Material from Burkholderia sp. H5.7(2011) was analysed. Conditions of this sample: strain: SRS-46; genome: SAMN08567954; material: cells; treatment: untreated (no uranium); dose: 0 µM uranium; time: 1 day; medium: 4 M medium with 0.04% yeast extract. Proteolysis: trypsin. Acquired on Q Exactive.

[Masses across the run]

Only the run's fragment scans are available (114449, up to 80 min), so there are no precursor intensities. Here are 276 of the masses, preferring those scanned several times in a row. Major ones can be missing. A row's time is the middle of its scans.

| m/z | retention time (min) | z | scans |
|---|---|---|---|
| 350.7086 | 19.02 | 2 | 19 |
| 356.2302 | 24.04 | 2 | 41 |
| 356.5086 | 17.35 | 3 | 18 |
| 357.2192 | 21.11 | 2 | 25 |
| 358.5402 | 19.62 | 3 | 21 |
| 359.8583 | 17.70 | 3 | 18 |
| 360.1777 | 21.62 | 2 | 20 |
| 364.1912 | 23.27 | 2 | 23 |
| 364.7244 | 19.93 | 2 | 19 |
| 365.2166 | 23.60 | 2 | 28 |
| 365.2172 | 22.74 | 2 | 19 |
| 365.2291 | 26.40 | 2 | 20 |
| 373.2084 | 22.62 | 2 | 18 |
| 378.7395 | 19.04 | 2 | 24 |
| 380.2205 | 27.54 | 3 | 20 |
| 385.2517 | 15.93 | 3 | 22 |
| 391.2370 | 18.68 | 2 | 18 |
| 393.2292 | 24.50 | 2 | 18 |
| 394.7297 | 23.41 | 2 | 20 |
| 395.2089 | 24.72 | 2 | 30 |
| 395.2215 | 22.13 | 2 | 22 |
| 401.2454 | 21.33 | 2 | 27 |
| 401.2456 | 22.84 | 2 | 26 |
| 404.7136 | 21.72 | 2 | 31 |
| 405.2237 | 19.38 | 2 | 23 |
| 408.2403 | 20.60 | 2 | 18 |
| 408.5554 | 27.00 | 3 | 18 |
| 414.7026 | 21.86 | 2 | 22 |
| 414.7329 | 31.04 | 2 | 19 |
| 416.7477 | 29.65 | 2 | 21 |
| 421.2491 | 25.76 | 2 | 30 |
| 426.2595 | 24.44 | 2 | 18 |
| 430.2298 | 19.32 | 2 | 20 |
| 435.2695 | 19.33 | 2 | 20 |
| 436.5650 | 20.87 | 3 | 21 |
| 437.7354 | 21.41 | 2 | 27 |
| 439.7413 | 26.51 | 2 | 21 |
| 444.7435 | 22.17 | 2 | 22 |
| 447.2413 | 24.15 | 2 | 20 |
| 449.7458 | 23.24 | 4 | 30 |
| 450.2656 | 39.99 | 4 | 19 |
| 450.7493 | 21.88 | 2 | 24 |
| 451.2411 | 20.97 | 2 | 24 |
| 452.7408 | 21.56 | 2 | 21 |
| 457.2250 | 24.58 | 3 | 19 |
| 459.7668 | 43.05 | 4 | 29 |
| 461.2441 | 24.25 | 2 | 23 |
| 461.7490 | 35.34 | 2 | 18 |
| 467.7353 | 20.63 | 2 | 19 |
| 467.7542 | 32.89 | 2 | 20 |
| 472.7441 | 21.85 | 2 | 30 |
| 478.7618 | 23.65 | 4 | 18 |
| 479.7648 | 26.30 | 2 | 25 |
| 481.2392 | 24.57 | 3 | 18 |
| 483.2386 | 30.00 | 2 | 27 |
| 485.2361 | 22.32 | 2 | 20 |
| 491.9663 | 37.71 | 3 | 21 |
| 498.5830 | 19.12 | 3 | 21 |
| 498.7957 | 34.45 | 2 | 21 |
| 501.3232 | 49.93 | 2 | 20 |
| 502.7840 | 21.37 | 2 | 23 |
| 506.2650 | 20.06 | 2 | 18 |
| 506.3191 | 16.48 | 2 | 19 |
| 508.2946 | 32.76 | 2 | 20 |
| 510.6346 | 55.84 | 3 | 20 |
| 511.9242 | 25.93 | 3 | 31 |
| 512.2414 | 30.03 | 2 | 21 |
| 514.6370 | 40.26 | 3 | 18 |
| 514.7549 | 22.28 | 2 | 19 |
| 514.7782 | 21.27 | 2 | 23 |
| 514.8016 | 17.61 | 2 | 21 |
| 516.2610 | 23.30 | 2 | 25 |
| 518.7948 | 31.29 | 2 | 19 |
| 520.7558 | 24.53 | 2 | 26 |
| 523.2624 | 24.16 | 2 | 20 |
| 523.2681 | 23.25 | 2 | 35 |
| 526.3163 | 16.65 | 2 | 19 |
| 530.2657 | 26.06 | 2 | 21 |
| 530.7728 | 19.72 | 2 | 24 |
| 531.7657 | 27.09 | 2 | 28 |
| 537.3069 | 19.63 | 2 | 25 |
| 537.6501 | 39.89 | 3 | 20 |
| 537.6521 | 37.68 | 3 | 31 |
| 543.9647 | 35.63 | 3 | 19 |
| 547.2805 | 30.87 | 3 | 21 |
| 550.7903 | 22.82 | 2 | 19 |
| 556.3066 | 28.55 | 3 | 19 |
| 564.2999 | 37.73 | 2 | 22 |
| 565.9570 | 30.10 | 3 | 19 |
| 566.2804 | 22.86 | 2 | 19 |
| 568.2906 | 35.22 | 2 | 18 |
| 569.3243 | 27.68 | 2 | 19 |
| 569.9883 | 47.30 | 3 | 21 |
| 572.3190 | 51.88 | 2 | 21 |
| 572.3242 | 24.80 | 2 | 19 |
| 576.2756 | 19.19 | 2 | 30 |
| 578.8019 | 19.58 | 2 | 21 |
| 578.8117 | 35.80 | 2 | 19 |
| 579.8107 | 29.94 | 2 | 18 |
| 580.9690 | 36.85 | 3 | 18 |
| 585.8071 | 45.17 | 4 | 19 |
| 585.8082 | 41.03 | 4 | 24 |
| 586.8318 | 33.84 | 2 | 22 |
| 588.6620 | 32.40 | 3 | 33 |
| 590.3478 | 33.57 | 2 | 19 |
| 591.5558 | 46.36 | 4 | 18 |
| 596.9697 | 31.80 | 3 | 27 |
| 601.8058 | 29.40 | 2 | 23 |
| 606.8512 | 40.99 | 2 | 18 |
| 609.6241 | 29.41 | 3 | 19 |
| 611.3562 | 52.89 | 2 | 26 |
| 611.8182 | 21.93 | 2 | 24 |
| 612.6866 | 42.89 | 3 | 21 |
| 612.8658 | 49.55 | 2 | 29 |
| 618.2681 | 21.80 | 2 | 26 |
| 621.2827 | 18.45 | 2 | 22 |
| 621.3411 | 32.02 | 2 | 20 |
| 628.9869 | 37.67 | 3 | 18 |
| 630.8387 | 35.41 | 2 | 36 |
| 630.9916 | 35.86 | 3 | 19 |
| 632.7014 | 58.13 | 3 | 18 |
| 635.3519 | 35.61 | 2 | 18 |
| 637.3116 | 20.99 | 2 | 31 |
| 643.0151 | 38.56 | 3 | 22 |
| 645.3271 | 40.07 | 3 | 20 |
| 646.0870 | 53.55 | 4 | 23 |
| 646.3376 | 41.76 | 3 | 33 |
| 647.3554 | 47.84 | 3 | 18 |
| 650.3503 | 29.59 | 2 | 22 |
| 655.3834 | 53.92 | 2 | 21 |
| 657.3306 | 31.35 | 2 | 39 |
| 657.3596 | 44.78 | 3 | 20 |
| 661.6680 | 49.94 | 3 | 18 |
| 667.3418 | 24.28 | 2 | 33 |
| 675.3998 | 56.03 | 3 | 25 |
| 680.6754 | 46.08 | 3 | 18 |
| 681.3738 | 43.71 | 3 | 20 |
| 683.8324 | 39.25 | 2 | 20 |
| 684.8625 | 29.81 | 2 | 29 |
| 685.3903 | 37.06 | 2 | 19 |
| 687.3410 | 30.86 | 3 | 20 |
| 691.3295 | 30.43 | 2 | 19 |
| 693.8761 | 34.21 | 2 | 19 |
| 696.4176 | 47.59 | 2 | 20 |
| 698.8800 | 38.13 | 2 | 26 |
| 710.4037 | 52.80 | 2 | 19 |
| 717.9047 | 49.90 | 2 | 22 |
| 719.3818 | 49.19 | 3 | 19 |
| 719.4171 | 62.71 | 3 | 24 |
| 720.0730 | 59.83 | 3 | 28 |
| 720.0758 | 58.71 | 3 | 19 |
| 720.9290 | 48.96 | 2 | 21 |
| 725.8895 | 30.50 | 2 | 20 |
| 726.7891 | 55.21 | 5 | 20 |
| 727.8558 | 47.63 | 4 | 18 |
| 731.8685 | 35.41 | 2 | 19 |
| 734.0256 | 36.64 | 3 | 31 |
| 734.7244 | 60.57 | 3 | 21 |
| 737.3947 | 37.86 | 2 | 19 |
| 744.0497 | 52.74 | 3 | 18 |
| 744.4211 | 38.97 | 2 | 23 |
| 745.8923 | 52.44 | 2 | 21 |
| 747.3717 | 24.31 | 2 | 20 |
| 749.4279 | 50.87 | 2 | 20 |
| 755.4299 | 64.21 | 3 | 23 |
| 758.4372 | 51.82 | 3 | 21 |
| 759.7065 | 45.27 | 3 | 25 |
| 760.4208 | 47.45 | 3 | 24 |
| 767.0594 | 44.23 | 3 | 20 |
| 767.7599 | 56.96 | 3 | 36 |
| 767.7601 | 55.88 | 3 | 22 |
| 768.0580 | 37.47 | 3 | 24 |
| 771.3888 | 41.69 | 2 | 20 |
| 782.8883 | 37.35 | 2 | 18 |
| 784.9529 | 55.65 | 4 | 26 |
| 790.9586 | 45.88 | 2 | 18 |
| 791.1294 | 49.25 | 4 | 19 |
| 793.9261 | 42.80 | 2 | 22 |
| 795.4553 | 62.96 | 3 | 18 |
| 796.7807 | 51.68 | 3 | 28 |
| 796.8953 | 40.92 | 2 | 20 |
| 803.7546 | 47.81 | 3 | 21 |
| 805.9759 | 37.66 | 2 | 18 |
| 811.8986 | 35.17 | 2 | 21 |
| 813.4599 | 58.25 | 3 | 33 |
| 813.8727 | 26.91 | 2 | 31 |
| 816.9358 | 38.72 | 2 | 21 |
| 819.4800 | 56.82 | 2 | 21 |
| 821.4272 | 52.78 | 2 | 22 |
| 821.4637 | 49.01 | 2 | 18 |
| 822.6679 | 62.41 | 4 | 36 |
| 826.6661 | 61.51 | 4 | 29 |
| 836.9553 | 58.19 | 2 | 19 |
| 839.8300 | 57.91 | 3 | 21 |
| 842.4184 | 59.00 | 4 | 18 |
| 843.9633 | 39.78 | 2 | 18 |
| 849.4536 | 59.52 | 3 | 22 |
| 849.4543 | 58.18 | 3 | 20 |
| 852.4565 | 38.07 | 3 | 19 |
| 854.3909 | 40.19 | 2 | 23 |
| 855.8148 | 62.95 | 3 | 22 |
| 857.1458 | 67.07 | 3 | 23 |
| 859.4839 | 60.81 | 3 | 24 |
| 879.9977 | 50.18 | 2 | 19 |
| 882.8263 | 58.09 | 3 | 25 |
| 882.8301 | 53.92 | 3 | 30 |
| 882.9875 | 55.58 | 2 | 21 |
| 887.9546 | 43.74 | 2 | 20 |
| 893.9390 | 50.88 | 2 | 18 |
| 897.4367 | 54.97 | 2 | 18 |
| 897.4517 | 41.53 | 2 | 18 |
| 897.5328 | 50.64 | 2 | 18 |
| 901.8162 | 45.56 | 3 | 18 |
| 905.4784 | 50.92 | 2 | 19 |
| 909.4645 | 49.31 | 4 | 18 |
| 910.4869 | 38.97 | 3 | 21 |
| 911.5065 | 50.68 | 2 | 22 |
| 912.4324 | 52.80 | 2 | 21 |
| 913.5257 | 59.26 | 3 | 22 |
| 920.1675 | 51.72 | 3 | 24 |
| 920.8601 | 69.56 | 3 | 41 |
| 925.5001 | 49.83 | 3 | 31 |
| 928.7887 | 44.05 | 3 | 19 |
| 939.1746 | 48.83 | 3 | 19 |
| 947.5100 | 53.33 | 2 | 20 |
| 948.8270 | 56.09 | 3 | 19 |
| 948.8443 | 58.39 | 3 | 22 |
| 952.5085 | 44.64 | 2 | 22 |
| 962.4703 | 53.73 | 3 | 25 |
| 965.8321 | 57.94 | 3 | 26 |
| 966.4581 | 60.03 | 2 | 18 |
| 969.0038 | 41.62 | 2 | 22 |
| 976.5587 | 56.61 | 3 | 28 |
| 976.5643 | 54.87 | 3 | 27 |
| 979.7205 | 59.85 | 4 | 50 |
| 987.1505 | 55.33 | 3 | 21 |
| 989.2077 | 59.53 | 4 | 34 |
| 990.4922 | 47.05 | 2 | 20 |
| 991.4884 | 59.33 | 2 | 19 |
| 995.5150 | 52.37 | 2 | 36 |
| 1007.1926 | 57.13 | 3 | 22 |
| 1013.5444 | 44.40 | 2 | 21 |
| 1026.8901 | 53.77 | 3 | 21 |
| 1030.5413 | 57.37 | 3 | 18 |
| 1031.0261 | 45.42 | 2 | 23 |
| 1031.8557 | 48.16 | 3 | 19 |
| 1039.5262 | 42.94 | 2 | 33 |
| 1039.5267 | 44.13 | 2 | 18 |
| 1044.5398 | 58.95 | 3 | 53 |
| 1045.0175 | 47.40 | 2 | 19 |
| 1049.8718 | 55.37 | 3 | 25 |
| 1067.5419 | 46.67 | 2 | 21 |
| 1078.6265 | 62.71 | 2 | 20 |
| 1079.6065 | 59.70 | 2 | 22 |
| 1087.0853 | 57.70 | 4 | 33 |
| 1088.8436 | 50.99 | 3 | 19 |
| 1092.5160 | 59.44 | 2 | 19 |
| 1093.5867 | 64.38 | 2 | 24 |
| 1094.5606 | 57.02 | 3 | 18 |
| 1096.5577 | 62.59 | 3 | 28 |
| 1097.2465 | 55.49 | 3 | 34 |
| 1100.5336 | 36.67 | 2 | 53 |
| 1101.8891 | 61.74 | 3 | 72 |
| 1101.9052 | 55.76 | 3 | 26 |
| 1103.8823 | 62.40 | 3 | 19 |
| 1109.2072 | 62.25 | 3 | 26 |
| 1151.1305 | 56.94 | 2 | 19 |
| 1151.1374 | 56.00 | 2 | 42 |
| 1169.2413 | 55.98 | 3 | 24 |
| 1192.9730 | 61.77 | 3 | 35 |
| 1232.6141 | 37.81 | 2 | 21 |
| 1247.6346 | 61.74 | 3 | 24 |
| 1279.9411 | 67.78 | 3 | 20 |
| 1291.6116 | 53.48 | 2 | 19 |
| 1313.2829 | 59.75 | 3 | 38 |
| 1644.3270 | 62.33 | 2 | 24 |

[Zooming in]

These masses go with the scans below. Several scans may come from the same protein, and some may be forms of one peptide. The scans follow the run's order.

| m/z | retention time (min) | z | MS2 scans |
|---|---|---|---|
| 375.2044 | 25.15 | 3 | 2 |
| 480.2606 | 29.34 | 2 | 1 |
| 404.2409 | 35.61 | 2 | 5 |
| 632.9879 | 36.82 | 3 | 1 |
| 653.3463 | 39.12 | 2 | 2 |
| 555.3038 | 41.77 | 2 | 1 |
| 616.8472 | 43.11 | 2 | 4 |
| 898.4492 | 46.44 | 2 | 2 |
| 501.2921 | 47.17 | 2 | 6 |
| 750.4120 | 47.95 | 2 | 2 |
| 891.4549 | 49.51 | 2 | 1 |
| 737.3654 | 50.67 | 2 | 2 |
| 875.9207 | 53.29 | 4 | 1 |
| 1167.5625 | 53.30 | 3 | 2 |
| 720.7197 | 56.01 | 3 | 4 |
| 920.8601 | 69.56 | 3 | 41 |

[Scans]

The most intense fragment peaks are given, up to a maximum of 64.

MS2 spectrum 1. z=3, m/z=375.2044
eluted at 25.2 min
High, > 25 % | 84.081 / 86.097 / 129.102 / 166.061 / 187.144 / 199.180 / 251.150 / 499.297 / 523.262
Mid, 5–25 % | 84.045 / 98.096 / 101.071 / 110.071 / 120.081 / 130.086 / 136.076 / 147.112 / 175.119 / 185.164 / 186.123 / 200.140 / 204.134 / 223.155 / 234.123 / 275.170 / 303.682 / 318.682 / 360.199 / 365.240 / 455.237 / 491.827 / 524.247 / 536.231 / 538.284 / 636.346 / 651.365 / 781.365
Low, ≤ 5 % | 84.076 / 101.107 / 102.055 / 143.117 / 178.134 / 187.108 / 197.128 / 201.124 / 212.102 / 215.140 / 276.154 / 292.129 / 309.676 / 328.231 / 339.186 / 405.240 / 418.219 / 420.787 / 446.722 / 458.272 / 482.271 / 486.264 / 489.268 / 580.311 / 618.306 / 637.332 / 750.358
Possible sequences:
#1 TIKYEDVAGK, 0.99
Explained peaks:
84.045,immonium E-H2O
84.081,immonium K-NH3
86.097,immonium L/I
101.107,immonium K
102.055,immonium E
129.102,y1-H2O
130.086,y1-NH3
136.076,immonium Y
147.112,y1
186.123,y2-H2O
187.108,y2-NH3
187.144,a2
197.128,b2-H2O
204.134,y2
215.140,b2
275.170,y3
446.722,y8-NH3^2
455.237,y8^2
489.268,y5
536.231,KYED internal
618.306,y6
750.358,b6
781.365,y7

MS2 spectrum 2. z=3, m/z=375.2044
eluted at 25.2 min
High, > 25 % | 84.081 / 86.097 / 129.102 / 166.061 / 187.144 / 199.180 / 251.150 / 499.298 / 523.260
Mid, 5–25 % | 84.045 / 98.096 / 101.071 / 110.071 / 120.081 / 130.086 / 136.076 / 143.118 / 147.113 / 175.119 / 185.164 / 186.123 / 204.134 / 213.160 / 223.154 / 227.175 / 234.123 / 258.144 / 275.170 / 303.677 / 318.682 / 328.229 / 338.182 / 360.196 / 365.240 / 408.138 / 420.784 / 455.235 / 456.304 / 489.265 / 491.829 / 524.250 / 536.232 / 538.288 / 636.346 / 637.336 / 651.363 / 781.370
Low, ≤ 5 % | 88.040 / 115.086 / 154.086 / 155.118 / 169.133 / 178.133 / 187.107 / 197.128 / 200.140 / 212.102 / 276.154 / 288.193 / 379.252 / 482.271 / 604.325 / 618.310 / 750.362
The same precursor as scan 1 and at about the same time. Shared peaks include scan 1's b6, y1, y2, y3, y5, y6, y7 and y8^2.
Possible sequences:
#1 TIKYEDVAGK, 0.99
Explained peaks:
84.045,immonium E-H2O
84.081,immonium K-NH3
86.097,immonium L/I
88.040,immonium D
129.102,y1-H2O
130.086,y1-NH3
136.076,immonium Y
147.113,y1
186.123,y2-H2O
187.107,y2-NH3
187.144,a2
197.128,b2-H2O
204.134,y2
258.144,y3-NH3
275.170,y3
408.138,YED internal
455.235,y8^2
489.265,y5
536.232,KYED internal
618.310,y6
750.362,b6
781.370,y7

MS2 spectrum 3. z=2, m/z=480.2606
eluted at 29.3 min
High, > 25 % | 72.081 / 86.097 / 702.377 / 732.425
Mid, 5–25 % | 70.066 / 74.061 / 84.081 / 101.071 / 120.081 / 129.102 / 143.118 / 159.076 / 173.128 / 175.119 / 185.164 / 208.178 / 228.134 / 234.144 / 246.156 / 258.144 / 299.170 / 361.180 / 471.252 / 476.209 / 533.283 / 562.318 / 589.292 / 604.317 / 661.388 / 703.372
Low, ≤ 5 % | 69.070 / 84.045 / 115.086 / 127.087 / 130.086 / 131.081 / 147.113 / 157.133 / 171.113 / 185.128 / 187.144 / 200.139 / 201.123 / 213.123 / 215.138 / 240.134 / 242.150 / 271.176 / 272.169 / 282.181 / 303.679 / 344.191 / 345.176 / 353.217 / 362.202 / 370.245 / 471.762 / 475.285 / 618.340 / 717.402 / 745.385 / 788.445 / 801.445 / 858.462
Possible sequences:
#1 TGVLIDDAR, 0.99
Explained peaks:
72.081,immonium V
74.061,a1
86.097,immonium L/I
131.081,a2
159.076,b2
175.119,y1
240.134,b3-H2O
246.156,y2
258.144,b3
353.217,b4-H2O
361.180,y3
471.252,parent-H2O^2
476.209,y4
589.292,y5
702.377,y6
801.445,y7
858.462,y8
Probably co-isolated: GGIAVSLQSK [z=2] - y1 147.113, b3 228.134, y2 234.144, b4 299.170, y3 362.202, y4 475.285, y5 562.318, y6 661.388, y7 732.425

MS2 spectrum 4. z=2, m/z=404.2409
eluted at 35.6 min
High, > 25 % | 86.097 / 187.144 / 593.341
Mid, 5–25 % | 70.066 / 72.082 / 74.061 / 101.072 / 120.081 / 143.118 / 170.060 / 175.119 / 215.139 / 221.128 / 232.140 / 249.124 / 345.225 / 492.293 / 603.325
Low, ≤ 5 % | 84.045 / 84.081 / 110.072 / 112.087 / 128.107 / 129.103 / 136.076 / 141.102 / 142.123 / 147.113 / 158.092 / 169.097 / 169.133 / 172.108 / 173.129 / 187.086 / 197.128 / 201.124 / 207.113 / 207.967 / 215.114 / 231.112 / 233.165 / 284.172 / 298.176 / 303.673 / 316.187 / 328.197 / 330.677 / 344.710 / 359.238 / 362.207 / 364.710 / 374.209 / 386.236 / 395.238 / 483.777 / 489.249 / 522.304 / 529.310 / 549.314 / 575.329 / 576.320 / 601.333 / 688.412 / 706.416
Possible sequences:
#1 TLTFLGR, 0.99
Explained peaks:
74.061,a1
86.097,immonium L/I
112.087,immonium R-NH3
120.081,immonium F
158.092,y1-NH3
175.119,y1
187.144,a2
197.128,b2-H2O
215.114,y2-NH3
215.139,b2
221.128,TF-CO internal
231.112,TF-H2O internal
232.140,y2
249.124,TF internal
298.176,b3-H2O
316.187,b3
328.197,y3-NH3
344.710,y6-H2O^2
345.225,y3
362.207,LTF internal
395.238,parent-H2O^2
492.293,y4
575.329,y5-H2O
576.320,y5-NH3
593.341,y5
688.412,y6-H2O

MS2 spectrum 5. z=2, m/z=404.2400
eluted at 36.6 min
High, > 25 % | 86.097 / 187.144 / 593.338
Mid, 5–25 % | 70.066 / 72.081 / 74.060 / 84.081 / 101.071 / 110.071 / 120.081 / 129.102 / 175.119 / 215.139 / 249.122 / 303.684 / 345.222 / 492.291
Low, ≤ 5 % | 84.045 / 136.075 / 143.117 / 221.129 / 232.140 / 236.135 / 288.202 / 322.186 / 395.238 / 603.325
The same precursor as scan 4. Shared peaks include that scan's b2, y1, y2, y3, y4 and y5.
Possible sequences:
#1 TLTFLGR, 0.99
Explained peaks:
74.060,a1
86.097,immonium L/I
120.081,immonium F
175.119,y1
187.144,a2
215.139,b2
221.129,TF-CO internal
232.140,y2
249.122,TF internal
345.222,y3
395.238,parent-H2O^2
492.291,y4
593.338,y5

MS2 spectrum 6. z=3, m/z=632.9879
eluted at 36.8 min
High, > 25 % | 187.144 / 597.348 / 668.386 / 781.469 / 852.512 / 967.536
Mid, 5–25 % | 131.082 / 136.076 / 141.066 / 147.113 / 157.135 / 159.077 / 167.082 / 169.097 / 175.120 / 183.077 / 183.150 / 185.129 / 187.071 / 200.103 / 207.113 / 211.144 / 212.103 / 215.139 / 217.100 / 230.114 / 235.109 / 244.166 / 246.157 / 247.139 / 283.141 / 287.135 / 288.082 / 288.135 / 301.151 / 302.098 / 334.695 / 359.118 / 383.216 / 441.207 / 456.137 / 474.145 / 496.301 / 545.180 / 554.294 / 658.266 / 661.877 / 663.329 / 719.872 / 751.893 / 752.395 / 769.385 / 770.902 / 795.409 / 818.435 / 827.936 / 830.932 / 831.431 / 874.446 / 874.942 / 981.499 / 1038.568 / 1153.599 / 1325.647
Possible sequences:
#1 ASAQTIGDDADAIATLHAR, 0.99
Explained peaks:
131.082,a2
141.066,b2-H2O
157.135,AI-CO internal
159.077,b2
175.120,y1
185.129,AI internal
187.071,DA internal
187.144,TI-CO internal
200.103,AQ internal
212.103,b3-H2O
215.139,TI internal
230.114,b3
246.157,y2
283.141,AQT-H2O internal
287.135,SAQ internal
288.082,GDD internal
301.151,AQT internal
302.098,DDA internal
334.695,y6^2
359.118,GDDA internal
383.216,y3
441.207,b5-H2O
496.301,y4
554.294,b6-H2O
597.348,y5
663.329,y13^2
668.386,y6
719.872,y14^2
781.469,y7
852.512,y8
967.536,y9
1038.568,y10
1153.599,y11
1325.647,y13

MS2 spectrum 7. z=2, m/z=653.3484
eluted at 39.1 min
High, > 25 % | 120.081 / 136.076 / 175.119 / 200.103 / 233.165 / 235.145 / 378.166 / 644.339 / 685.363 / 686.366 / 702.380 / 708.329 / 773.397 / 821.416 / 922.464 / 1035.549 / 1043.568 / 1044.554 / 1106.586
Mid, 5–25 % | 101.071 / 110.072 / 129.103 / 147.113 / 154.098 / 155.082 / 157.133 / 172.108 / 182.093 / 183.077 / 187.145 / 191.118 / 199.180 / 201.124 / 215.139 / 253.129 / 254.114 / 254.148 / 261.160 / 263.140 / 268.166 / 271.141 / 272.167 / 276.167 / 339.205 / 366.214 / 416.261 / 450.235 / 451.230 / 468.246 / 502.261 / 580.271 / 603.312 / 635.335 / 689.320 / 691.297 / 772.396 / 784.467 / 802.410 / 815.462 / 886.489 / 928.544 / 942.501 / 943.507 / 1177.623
Possible sequences:
#1 QAALTLQEFER, 0.99
Explained peaks:
101.071,a1
120.081,immonium F
172.108,a2
175.119,y1
182.093,b2-H2O
183.077,b2-NH3
187.145,LT-CO internal
200.103,b2
215.139,LT internal
253.129,b3-H2O
254.114,b3-NH3
271.141,b3
366.214,b4-H2O
451.230,y3
468.246,b5-NH3
580.271,y4
644.339,parent-H2O^2
708.329,y5
821.416,y6
922.464,y7
1035.549,y8
1106.586,y9
1177.623,y10
Probably co-isolated: YVDLIVTPETR [z=2] - b2 263.140, y2 276.167, b3 378.166, y4 502.261, y5 603.312, y6 702.380, y7 815.462, y8 928.544, y9 1043.568

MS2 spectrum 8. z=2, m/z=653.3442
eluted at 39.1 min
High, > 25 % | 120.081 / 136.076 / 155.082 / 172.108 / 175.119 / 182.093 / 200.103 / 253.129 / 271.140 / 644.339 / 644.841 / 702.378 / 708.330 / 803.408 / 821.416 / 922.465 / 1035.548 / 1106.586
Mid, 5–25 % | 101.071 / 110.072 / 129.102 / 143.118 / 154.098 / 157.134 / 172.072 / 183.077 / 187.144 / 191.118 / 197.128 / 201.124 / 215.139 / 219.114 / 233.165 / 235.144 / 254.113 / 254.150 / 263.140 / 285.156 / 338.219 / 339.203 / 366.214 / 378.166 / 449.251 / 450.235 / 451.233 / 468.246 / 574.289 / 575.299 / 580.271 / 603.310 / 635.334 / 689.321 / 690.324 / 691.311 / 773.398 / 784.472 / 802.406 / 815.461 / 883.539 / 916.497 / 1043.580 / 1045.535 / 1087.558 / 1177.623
The same precursor as scan 7 and at about the same time. The peaks in common include scan 7's y3, y4, y5, y6, y7, y8, y9 and y10.
Possible sequences:
#1 QAALTLQEFER, 0.99
Explained peaks:
101.071,a1
120.081,immonium F
172.108,a2
175.119,y1
182.093,b2-H2O
183.077,b2-NH3
187.144,LT-CO internal
197.128,LT-H2O internal
200.103,b2
215.139,LT internal
253.129,b3-H2O
254.113,b3-NH3
271.140,b3
366.214,b4-H2O
451.233,y3
468.246,b5-NH3
580.271,y4
644.339,parent-H2O^2
644.841,parent-H2O^2 isotope
690.324,y5-H2O
691.311,y5-NH3
708.330,y5
803.408,y6-H2O
821.416,y6
922.465,y7
1035.548,y8
1106.586,y9
1177.623,y10
Probably co-isolated: YVDLIVTPETR [z=2] - b2 263.140, b3 378.166, y5 603.310, y6 702.378, y7 815.461, y9 1043.580

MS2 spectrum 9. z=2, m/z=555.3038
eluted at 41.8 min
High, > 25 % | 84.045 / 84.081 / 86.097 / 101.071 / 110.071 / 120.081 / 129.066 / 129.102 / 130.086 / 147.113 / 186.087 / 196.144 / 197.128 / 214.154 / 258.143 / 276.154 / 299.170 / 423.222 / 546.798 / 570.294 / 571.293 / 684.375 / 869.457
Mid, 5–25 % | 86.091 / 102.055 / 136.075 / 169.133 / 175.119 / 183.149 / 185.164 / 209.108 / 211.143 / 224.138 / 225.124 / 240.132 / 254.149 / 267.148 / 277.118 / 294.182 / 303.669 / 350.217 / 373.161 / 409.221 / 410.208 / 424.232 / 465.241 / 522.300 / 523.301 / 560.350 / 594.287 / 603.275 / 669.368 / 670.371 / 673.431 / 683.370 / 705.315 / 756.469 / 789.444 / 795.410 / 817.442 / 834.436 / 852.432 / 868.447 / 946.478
Possible sequences:
#1 QIGQIFFEK, 0.99
Explained peaks:
84.045,immonium E-H2O
84.081,immonium K-NH3
86.097,immonium L/I
101.071,a1
102.055,immonium E
120.081,immonium F
129.102,y1-H2O
130.086,y1-NH3
147.113,y1
186.087,GQ internal
214.154,a2
224.138,b2-H2O
225.124,b2-NH3
258.143,y2-H2O
276.154,y2
277.118,FE internal
299.170,b3
409.221,b4-H2O
410.208,b4-NH3
423.222,y3
522.300,b5-H2O
546.798,parent-NH3^2
570.294,y4
669.368,b6-H2O
683.370,y5
834.436,b7
868.447,y7
946.478,b8-NH3

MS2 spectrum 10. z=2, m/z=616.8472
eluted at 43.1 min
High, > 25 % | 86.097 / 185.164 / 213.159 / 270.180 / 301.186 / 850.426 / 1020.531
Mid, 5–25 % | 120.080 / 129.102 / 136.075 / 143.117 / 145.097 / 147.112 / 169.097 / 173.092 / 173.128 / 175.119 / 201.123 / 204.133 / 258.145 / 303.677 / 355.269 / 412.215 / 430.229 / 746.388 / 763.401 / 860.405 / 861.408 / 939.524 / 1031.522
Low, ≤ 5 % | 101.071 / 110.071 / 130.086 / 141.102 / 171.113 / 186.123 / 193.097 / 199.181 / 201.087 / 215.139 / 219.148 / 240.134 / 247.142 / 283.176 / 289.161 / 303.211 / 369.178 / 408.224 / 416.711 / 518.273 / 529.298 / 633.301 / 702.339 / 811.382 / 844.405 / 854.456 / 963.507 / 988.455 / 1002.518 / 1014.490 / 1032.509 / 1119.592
Possible sequences:
#1 LVGLSFSVEPGK, 0.99
Explained peaks:
86.097,immonium L/I
120.080,immonium F
129.102,y1-H2O
130.086,y1-NH3
143.117,GL-CO internal
147.112,y1
171.113,GL internal
173.128,LS-CO internal
185.164,a2
186.123,y2-H2O
201.123,LS internal
204.133,y2
213.159,b2
240.134,GLS-H2O internal
258.145,GLS internal
270.180,b3
283.176,y3-H2O
301.186,y3
412.215,y4-H2O
416.711,y8-H2O^2
430.229,y4
529.298,y5
763.401,y7
850.426,y8
963.507,y9
1002.518,y10-H2O
1020.531,y10
1119.592,y11

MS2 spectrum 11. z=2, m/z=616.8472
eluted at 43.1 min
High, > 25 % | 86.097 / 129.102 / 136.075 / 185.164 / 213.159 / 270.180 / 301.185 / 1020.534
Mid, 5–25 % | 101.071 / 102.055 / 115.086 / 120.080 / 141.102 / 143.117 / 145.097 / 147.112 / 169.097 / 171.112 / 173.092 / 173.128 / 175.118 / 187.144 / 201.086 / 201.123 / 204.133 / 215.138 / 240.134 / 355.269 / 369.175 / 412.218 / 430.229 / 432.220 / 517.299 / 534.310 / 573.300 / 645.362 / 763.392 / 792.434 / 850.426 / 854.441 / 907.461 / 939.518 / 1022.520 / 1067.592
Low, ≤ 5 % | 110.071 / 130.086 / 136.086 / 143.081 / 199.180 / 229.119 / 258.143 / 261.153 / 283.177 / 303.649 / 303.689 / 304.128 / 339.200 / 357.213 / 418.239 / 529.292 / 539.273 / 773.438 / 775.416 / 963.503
The same precursor as scan 10 and at about the same time. Recurring here: scan 10's y2, y3, y4, y5, y7, y8, y9 and y10.
Possible sequences:
#1 LVGLSFSVEPGK, 0.99
Explained peaks:
86.097,immonium L/I
102.055,immonium E
120.080,immonium F
129.102,y1-H2O
130.086,y1-NH3
143.117,GL-CO internal
147.112,y1
171.112,GL internal
173.128,LS-CO internal
185.164,a2
201.123,LS internal
204.133,y2
213.159,b2
229.119,VE internal
240.134,GLS-H2O internal
258.143,GLS internal
270.180,b3
283.177,y3-H2O
301.185,y3
357.213,VGLS internal
412.218,y4-H2O
430.229,y4
529.292,y5
763.392,y7
850.426,y8
963.503,y9
1020.534,y10

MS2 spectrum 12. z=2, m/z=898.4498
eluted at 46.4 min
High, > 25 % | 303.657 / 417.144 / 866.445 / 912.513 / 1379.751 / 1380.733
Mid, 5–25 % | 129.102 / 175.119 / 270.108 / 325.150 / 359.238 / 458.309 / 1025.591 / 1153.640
Possible sequences:
#1 GPDM[+15.9949]PEQLPIDEVLAR, 0.50
#2 GPDM[+15.9949]PEQLPLDEVLAR, 0.50
Explained peaks, taking the likeliest candidate:
175.119,y1
270.108,b3
359.238,y3
417.144,b4
458.309,y4
866.445,parent-CH4SO^2
912.513,y8
1025.591,y9
1379.751,y12

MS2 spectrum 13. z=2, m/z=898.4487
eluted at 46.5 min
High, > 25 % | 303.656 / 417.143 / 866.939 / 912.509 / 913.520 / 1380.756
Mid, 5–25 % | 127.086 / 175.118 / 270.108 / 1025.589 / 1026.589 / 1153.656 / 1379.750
Possible sequences:
#1 GPDM[+15.9949]PEQLPIDEVLAR, 0.45
#2 GPDM[+15.9949]PEQLPLDEVLAR, 0.45
Explained peaks, taking the likeliest candidate:
127.086,a2
175.118,y1
270.108,b3
417.143,b4
912.509,y8
1025.589,y9
1153.656,y10
1379.750,y12

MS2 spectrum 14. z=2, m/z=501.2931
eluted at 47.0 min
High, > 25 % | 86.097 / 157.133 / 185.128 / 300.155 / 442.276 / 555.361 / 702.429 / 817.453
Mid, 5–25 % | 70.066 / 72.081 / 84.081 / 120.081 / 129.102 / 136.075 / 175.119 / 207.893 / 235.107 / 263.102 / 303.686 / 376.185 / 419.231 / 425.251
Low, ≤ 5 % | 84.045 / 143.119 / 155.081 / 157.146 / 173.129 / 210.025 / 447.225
Possible sequences:
#1 ALDFLPLGR, 0.99
Explained peaks:
70.066,immonium P
86.097,immonium L/I
120.081,immonium F
157.133,a2
175.119,y1
185.128,b2
235.107,DF-CO internal
263.102,DF internal
300.155,b3
376.185,LDF internal
419.231,a4
425.251,y4-NH3
442.276,y4
447.225,b4
555.361,y5
702.429,y6
817.453,y7

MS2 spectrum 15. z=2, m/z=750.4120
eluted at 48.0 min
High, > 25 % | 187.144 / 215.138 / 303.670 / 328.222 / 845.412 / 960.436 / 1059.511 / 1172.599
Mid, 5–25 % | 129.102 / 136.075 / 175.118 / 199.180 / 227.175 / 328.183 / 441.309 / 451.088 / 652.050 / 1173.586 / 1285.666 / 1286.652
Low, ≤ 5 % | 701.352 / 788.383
Possible sequences:
#1 TLLLVDGSSYLYR, 0.99
Explained peaks:
136.075,immonium Y
175.118,y1
187.144,a2
199.180,LL-CO internal
215.138,b2
227.175,LL internal
328.183,LVD internal
328.222,b3
441.309,b4
701.352,y5
788.383,y6
845.412,y7
960.436,y8
1059.511,y9
1172.599,y10
1285.666,y11

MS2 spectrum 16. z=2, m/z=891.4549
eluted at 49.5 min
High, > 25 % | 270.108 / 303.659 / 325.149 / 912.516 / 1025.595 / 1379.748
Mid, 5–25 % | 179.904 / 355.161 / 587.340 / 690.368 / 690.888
Possible sequences:
#1 GPDMPEQLPIDEVLAR picked at isotope +2, 0.45
#2 GPDMPEQLPLDEVLAR picked at isotope +2, 0.45
Explained peaks, taking the likeliest candidate:
270.108,b3
355.161,PEQ internal
587.340,y5
690.368,y12^2
912.516,y8
1025.595,y9
1379.748,y12

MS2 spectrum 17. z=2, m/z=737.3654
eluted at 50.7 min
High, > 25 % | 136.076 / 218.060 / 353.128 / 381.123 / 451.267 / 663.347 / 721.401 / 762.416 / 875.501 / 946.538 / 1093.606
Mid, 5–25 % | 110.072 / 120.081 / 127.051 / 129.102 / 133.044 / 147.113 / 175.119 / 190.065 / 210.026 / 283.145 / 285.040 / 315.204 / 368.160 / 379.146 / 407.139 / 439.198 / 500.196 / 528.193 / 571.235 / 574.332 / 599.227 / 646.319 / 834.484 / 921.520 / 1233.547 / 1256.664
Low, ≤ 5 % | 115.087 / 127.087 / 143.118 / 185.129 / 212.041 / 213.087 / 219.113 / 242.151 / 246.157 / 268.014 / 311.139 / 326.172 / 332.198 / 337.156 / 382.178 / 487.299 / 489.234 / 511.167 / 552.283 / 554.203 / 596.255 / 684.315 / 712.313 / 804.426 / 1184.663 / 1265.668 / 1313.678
Possible sequences:
#1 C[+57.0215]GYFALVPDLYR, 0.99
Explained peaks:
120.081,immonium F
133.044,a1
136.076,immonium Y
175.119,y1
185.129,AL internal
190.065,a2
213.087,PD internal
218.060,b2
219.113,FA internal
283.145,YF-CO internal
311.139,YF internal
326.172,PDL internal
332.198,FAL internal
353.128,a3
368.160,GYF internal
381.123,b3
382.178,YFA internal
439.198,GYFA internal
451.267,y3
489.234,PDLY internal
500.196,a4
528.193,b4
571.235,a5
599.227,b5
646.319,y5-NH3
663.347,y5
684.315,a6
712.313,b6
762.416,y6
875.501,y7
946.538,y8
1093.606,y9
1256.664,y10

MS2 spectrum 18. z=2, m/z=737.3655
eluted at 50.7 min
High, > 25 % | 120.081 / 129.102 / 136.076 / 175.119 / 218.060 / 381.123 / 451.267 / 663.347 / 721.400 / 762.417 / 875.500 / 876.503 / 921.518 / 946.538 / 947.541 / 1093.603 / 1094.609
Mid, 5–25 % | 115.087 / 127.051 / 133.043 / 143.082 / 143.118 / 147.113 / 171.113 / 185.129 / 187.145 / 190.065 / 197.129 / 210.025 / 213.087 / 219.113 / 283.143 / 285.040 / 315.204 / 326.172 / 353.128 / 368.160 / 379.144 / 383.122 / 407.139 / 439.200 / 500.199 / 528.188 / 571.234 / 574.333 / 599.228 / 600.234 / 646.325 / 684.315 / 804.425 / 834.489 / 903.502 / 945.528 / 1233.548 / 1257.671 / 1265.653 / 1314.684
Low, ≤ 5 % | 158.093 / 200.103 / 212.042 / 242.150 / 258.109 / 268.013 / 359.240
Same precursor as scan 17 and at about the same time. Recurring here: scan 17's b5, y1, y3, y5, y6, y7, y8 and y9.
Possible sequences:
#1 C[+57.0215]GYFALVPDLYR, 0.99
Explained peaks:
120.081,immonium F
133.043,a1
136.076,immonium Y
158.093,y1-NH3
175.119,y1
185.129,AL internal
190.065,a2
197.129,VP internal
213.087,PD internal
218.060,b2
219.113,FA internal
326.172,PDL internal
353.128,a3
368.160,GYF internal
381.123,b3
439.200,GYFA internal
451.267,y3
500.199,a4
528.188,b4
571.234,a5
599.228,b5
646.325,y5-NH3
663.347,y5
762.417,y6
875.500,y7
946.538,y8
1093.603,y9

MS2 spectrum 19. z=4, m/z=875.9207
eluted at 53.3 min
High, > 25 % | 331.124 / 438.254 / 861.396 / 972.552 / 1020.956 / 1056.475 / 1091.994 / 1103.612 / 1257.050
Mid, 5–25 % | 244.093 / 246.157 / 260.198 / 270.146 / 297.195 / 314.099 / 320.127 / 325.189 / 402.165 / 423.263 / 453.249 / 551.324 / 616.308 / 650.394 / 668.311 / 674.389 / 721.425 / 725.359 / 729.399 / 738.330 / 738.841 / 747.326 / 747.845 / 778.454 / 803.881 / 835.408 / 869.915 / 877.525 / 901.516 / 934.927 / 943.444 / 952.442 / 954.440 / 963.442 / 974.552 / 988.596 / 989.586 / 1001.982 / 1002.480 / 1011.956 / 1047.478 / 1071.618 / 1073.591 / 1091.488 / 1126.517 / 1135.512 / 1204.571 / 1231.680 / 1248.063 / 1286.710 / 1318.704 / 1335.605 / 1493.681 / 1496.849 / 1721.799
Possible sequences:
#1 STVEAEEAHHLMSALDFGDAASQDIPGAVQYLK, 0.99
Explained peaks:
244.093,QD internal
260.198,y2
270.146,b3-H2O
320.127,DFG internal
325.189,PGAV internal
331.124,SQD internal
402.165,ASQD internal
423.263,y3
438.254,y8^2
453.249,PGAVQ internal
551.324,y4
616.308,PGAVQY internal
650.394,y5
668.311,b12^2
721.425,y6
738.330,b14-H2O^2
747.326,b14^2
778.454,y7
803.881,b15^2
861.396,b16^2
934.927,b17^2
954.440,b18-H2O^2
963.442,b18^2
988.596,y9
1011.956,b19-H2O^2
1020.956,b19^2
1047.478,b20-H2O^2
1056.475,b20^2
1091.488,b10
1091.994,b21^2
1103.612,y10
1126.517,b22-H2O^2
1135.512,b22^2
1204.571,b11
1231.680,y11
1248.063,b24-H2O^2
1257.050,b24^2
1318.704,y12
1335.605,b12
1493.681,b14
1721.799,b16
Probably co-isolated: AHTGLLDHVQVDYYGSM[+15.9949]VPISQVANLTLVDAR [z=4] - y2 246.157, y6 674.389, y8 901.516, y9 972.552, y10 1071.618, y12 1286.710, y14 1496.849

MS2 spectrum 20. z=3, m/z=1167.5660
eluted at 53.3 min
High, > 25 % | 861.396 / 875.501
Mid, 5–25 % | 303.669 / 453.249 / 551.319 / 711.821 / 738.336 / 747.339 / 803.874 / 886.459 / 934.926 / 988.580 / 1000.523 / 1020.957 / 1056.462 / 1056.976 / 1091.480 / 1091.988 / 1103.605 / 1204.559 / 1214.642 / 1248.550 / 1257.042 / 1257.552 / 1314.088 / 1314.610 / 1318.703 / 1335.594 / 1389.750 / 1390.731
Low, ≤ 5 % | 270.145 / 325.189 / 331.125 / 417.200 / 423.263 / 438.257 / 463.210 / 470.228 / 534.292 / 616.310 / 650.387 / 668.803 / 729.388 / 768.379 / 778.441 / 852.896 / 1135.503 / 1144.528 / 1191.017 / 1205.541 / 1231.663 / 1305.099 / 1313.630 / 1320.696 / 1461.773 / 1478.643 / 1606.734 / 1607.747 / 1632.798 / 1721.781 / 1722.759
The same neutral mass as scan 19, at another charge and at about the same time. The peaks in common include that scan's y4, y5, y7, y8^2, y9, y10, y11 and y12.
Possible sequences:
#1 STVEAEEAHHLMSALDFGDAASQDIPGAVQYLK, 0.99
Explained peaks:
270.145,b3-H2O
325.189,PGAV internal
331.125,SQD internal
417.200,b4
423.263,y3
438.257,y8^2
453.249,PGAVQ internal
470.228,b5-H2O
534.292,y4-NH3
551.319,y4
616.310,PGAVQY internal
650.387,y5
711.821,b13^2
738.336,b14-H2O^2
747.339,b14^2
778.441,y7
803.874,b15^2
861.396,b16^2
875.501,y8
934.926,b17^2
988.580,y9
1020.957,b19^2
1056.462,b20^2
1091.480,b10
1091.988,b21^2
1103.605,y10
1135.503,b22^2
1191.017,b23-NH3^2
1204.559,b11
1214.642,y11-NH3
1231.663,y11
1248.550,b24-NH3^2
1257.042,b24^2
1257.552,b24^2 isotope
1305.099,b25-NH3^2
1318.703,y12
1335.594,b12
1389.750,y13
1606.734,b15
1607.747,b15 isotope
1632.798,y16
1721.781,b16

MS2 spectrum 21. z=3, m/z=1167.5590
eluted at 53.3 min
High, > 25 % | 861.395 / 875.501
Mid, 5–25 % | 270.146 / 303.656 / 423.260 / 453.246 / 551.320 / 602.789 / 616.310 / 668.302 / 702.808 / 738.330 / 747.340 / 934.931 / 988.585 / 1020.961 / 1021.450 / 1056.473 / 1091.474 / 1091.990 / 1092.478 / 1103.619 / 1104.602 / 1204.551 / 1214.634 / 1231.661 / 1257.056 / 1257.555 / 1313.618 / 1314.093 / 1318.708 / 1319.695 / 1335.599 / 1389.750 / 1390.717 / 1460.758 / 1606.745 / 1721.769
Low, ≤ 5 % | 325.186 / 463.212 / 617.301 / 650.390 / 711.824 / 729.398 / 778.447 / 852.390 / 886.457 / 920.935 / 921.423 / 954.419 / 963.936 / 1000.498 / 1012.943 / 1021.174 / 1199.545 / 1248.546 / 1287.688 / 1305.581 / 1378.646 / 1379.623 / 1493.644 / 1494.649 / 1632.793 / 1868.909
The same neutral mass as scan 19, in a different charge state and at about the same time. The peaks in common include that scan's y3, y4, y5, y7, y9, y10, y11 and y12.
Possible sequences:
#1 STVEAEEAHHLMSALDFGDAASQDIPGAVQYLK, 0.99
Explained peaks:
270.146,b3-H2O
325.186,PGAV internal
423.260,y3
453.246,PGAVQ internal
551.320,y4
602.789,b11^2
616.310,PGAVQY internal
650.390,y5
668.302,b12^2
702.808,b13-H2O^2
711.824,b13^2
738.330,b14-H2O^2
747.340,b14^2
778.447,y7
852.390,b16-H2O^2
861.395,b16^2
875.501,y8
934.931,b17^2
954.419,b9
988.585,y9
1020.961,b19^2
1056.473,b20^2
1091.474,b10
1091.990,b21^2
1103.619,y10
1199.545,b23^2
1204.551,b11
1214.634,y11-NH3
1231.661,y11
1248.546,b24-NH3^2
1257.056,b24^2
1257.555,b24^2 isotope
1318.708,y12
1335.599,b12
1389.750,y13
1460.758,y14
1493.644,b14
1494.649,b14 isotope
1606.745,b15
1632.793,y16
1721.769,b16

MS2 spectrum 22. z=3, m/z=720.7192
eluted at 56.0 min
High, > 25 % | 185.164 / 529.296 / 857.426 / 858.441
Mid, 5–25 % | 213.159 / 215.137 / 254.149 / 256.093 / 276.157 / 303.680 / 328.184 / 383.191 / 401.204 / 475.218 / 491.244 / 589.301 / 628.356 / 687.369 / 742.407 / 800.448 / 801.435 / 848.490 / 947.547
Possible sequences:
#1 IIDYLSLIGDTVDNVPGVEK, 0.90
Explained peaks:
254.149,VPG internal
276.157,y2
383.191,PGVE internal
529.296,y5
628.356,y6
687.369,b6-H2O
742.407,y7
800.448,b7-H2O
857.426,y8

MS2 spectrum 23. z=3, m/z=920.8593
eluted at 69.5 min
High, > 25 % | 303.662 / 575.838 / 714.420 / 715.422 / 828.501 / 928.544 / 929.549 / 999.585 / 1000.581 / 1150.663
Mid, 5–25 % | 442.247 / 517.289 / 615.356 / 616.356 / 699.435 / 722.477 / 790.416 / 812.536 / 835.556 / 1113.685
Possible sequences: not identified

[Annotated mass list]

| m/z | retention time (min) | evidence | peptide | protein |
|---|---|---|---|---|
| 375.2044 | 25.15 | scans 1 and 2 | TIKYEDVAGK | polA |
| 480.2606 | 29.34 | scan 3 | TGVLIDDAR | polA |
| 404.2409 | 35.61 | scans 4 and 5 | TLTFLGR | Carboxymethylenebutenolidase (A0A1B4PM31) |
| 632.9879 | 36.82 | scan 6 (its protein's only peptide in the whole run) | ASAQTIGDDADAIATLHAR | Efflux transporter, RND family, MFP subunit (A0AA89C9U5) (rests on one peptide) |
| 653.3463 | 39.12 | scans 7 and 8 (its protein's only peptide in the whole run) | QAALTLQEFER | Transposase (A0A2S8HY17) (rests on one peptide) |
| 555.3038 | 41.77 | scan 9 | QIGQIFFEK | polA |
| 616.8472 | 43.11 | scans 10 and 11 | LVGLSFSVEPGK | polA |
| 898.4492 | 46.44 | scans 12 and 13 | GPDM[+15.9949]PEQLPIDEVLAR (I or L uncertain) | a variant or close relative of polA |
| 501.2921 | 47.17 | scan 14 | ALDFLPLGR | polA |
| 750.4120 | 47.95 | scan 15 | TLLLVDGSSYLYR | polA |
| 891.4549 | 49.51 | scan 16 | GPDMPEQLPIDEVLAR picked at isotope +2 (I or L uncertain) | a variant or close relative of polA |
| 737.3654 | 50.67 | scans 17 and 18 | C[+57.0215]GYFALVPDLYR | Carboxymethylenebutenolidase (A0A1B4PM31) |
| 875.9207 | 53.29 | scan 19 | STVEAEEAHHLMSALDFGDAASQDIPGAVQYLK | a variant or close relative of Carboxymethylenebutenolidase (A0A1B4PM31) |
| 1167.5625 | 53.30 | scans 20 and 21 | STVEAEEAHHLMSALDFGDAASQDIPGAVQYLK | a variant or close relative of Carboxymethylenebutenolidase (A0A1B4PM31) |
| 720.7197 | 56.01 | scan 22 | IIDYLSLIGDTVDNVPGVEK | a variant or close relative of polA |
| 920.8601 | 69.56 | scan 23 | not assigned | - |

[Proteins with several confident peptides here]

- Scans 1, 2, 3, 9, 10, 11, 12, 13, 14, 15, 16 and 22: 8 peptides of DNA polymerase I (polA, A0AAW3MN01, Burkholderia ubonensis) or of its close relatives.
- Scans 4, 5, 17, 18, 19, 20 and 21: 3 peptides of Carboxymethylenebutenolidase (WT26_02685, A0A1B4PM31, Burkholderia cepacia) or of its close relatives.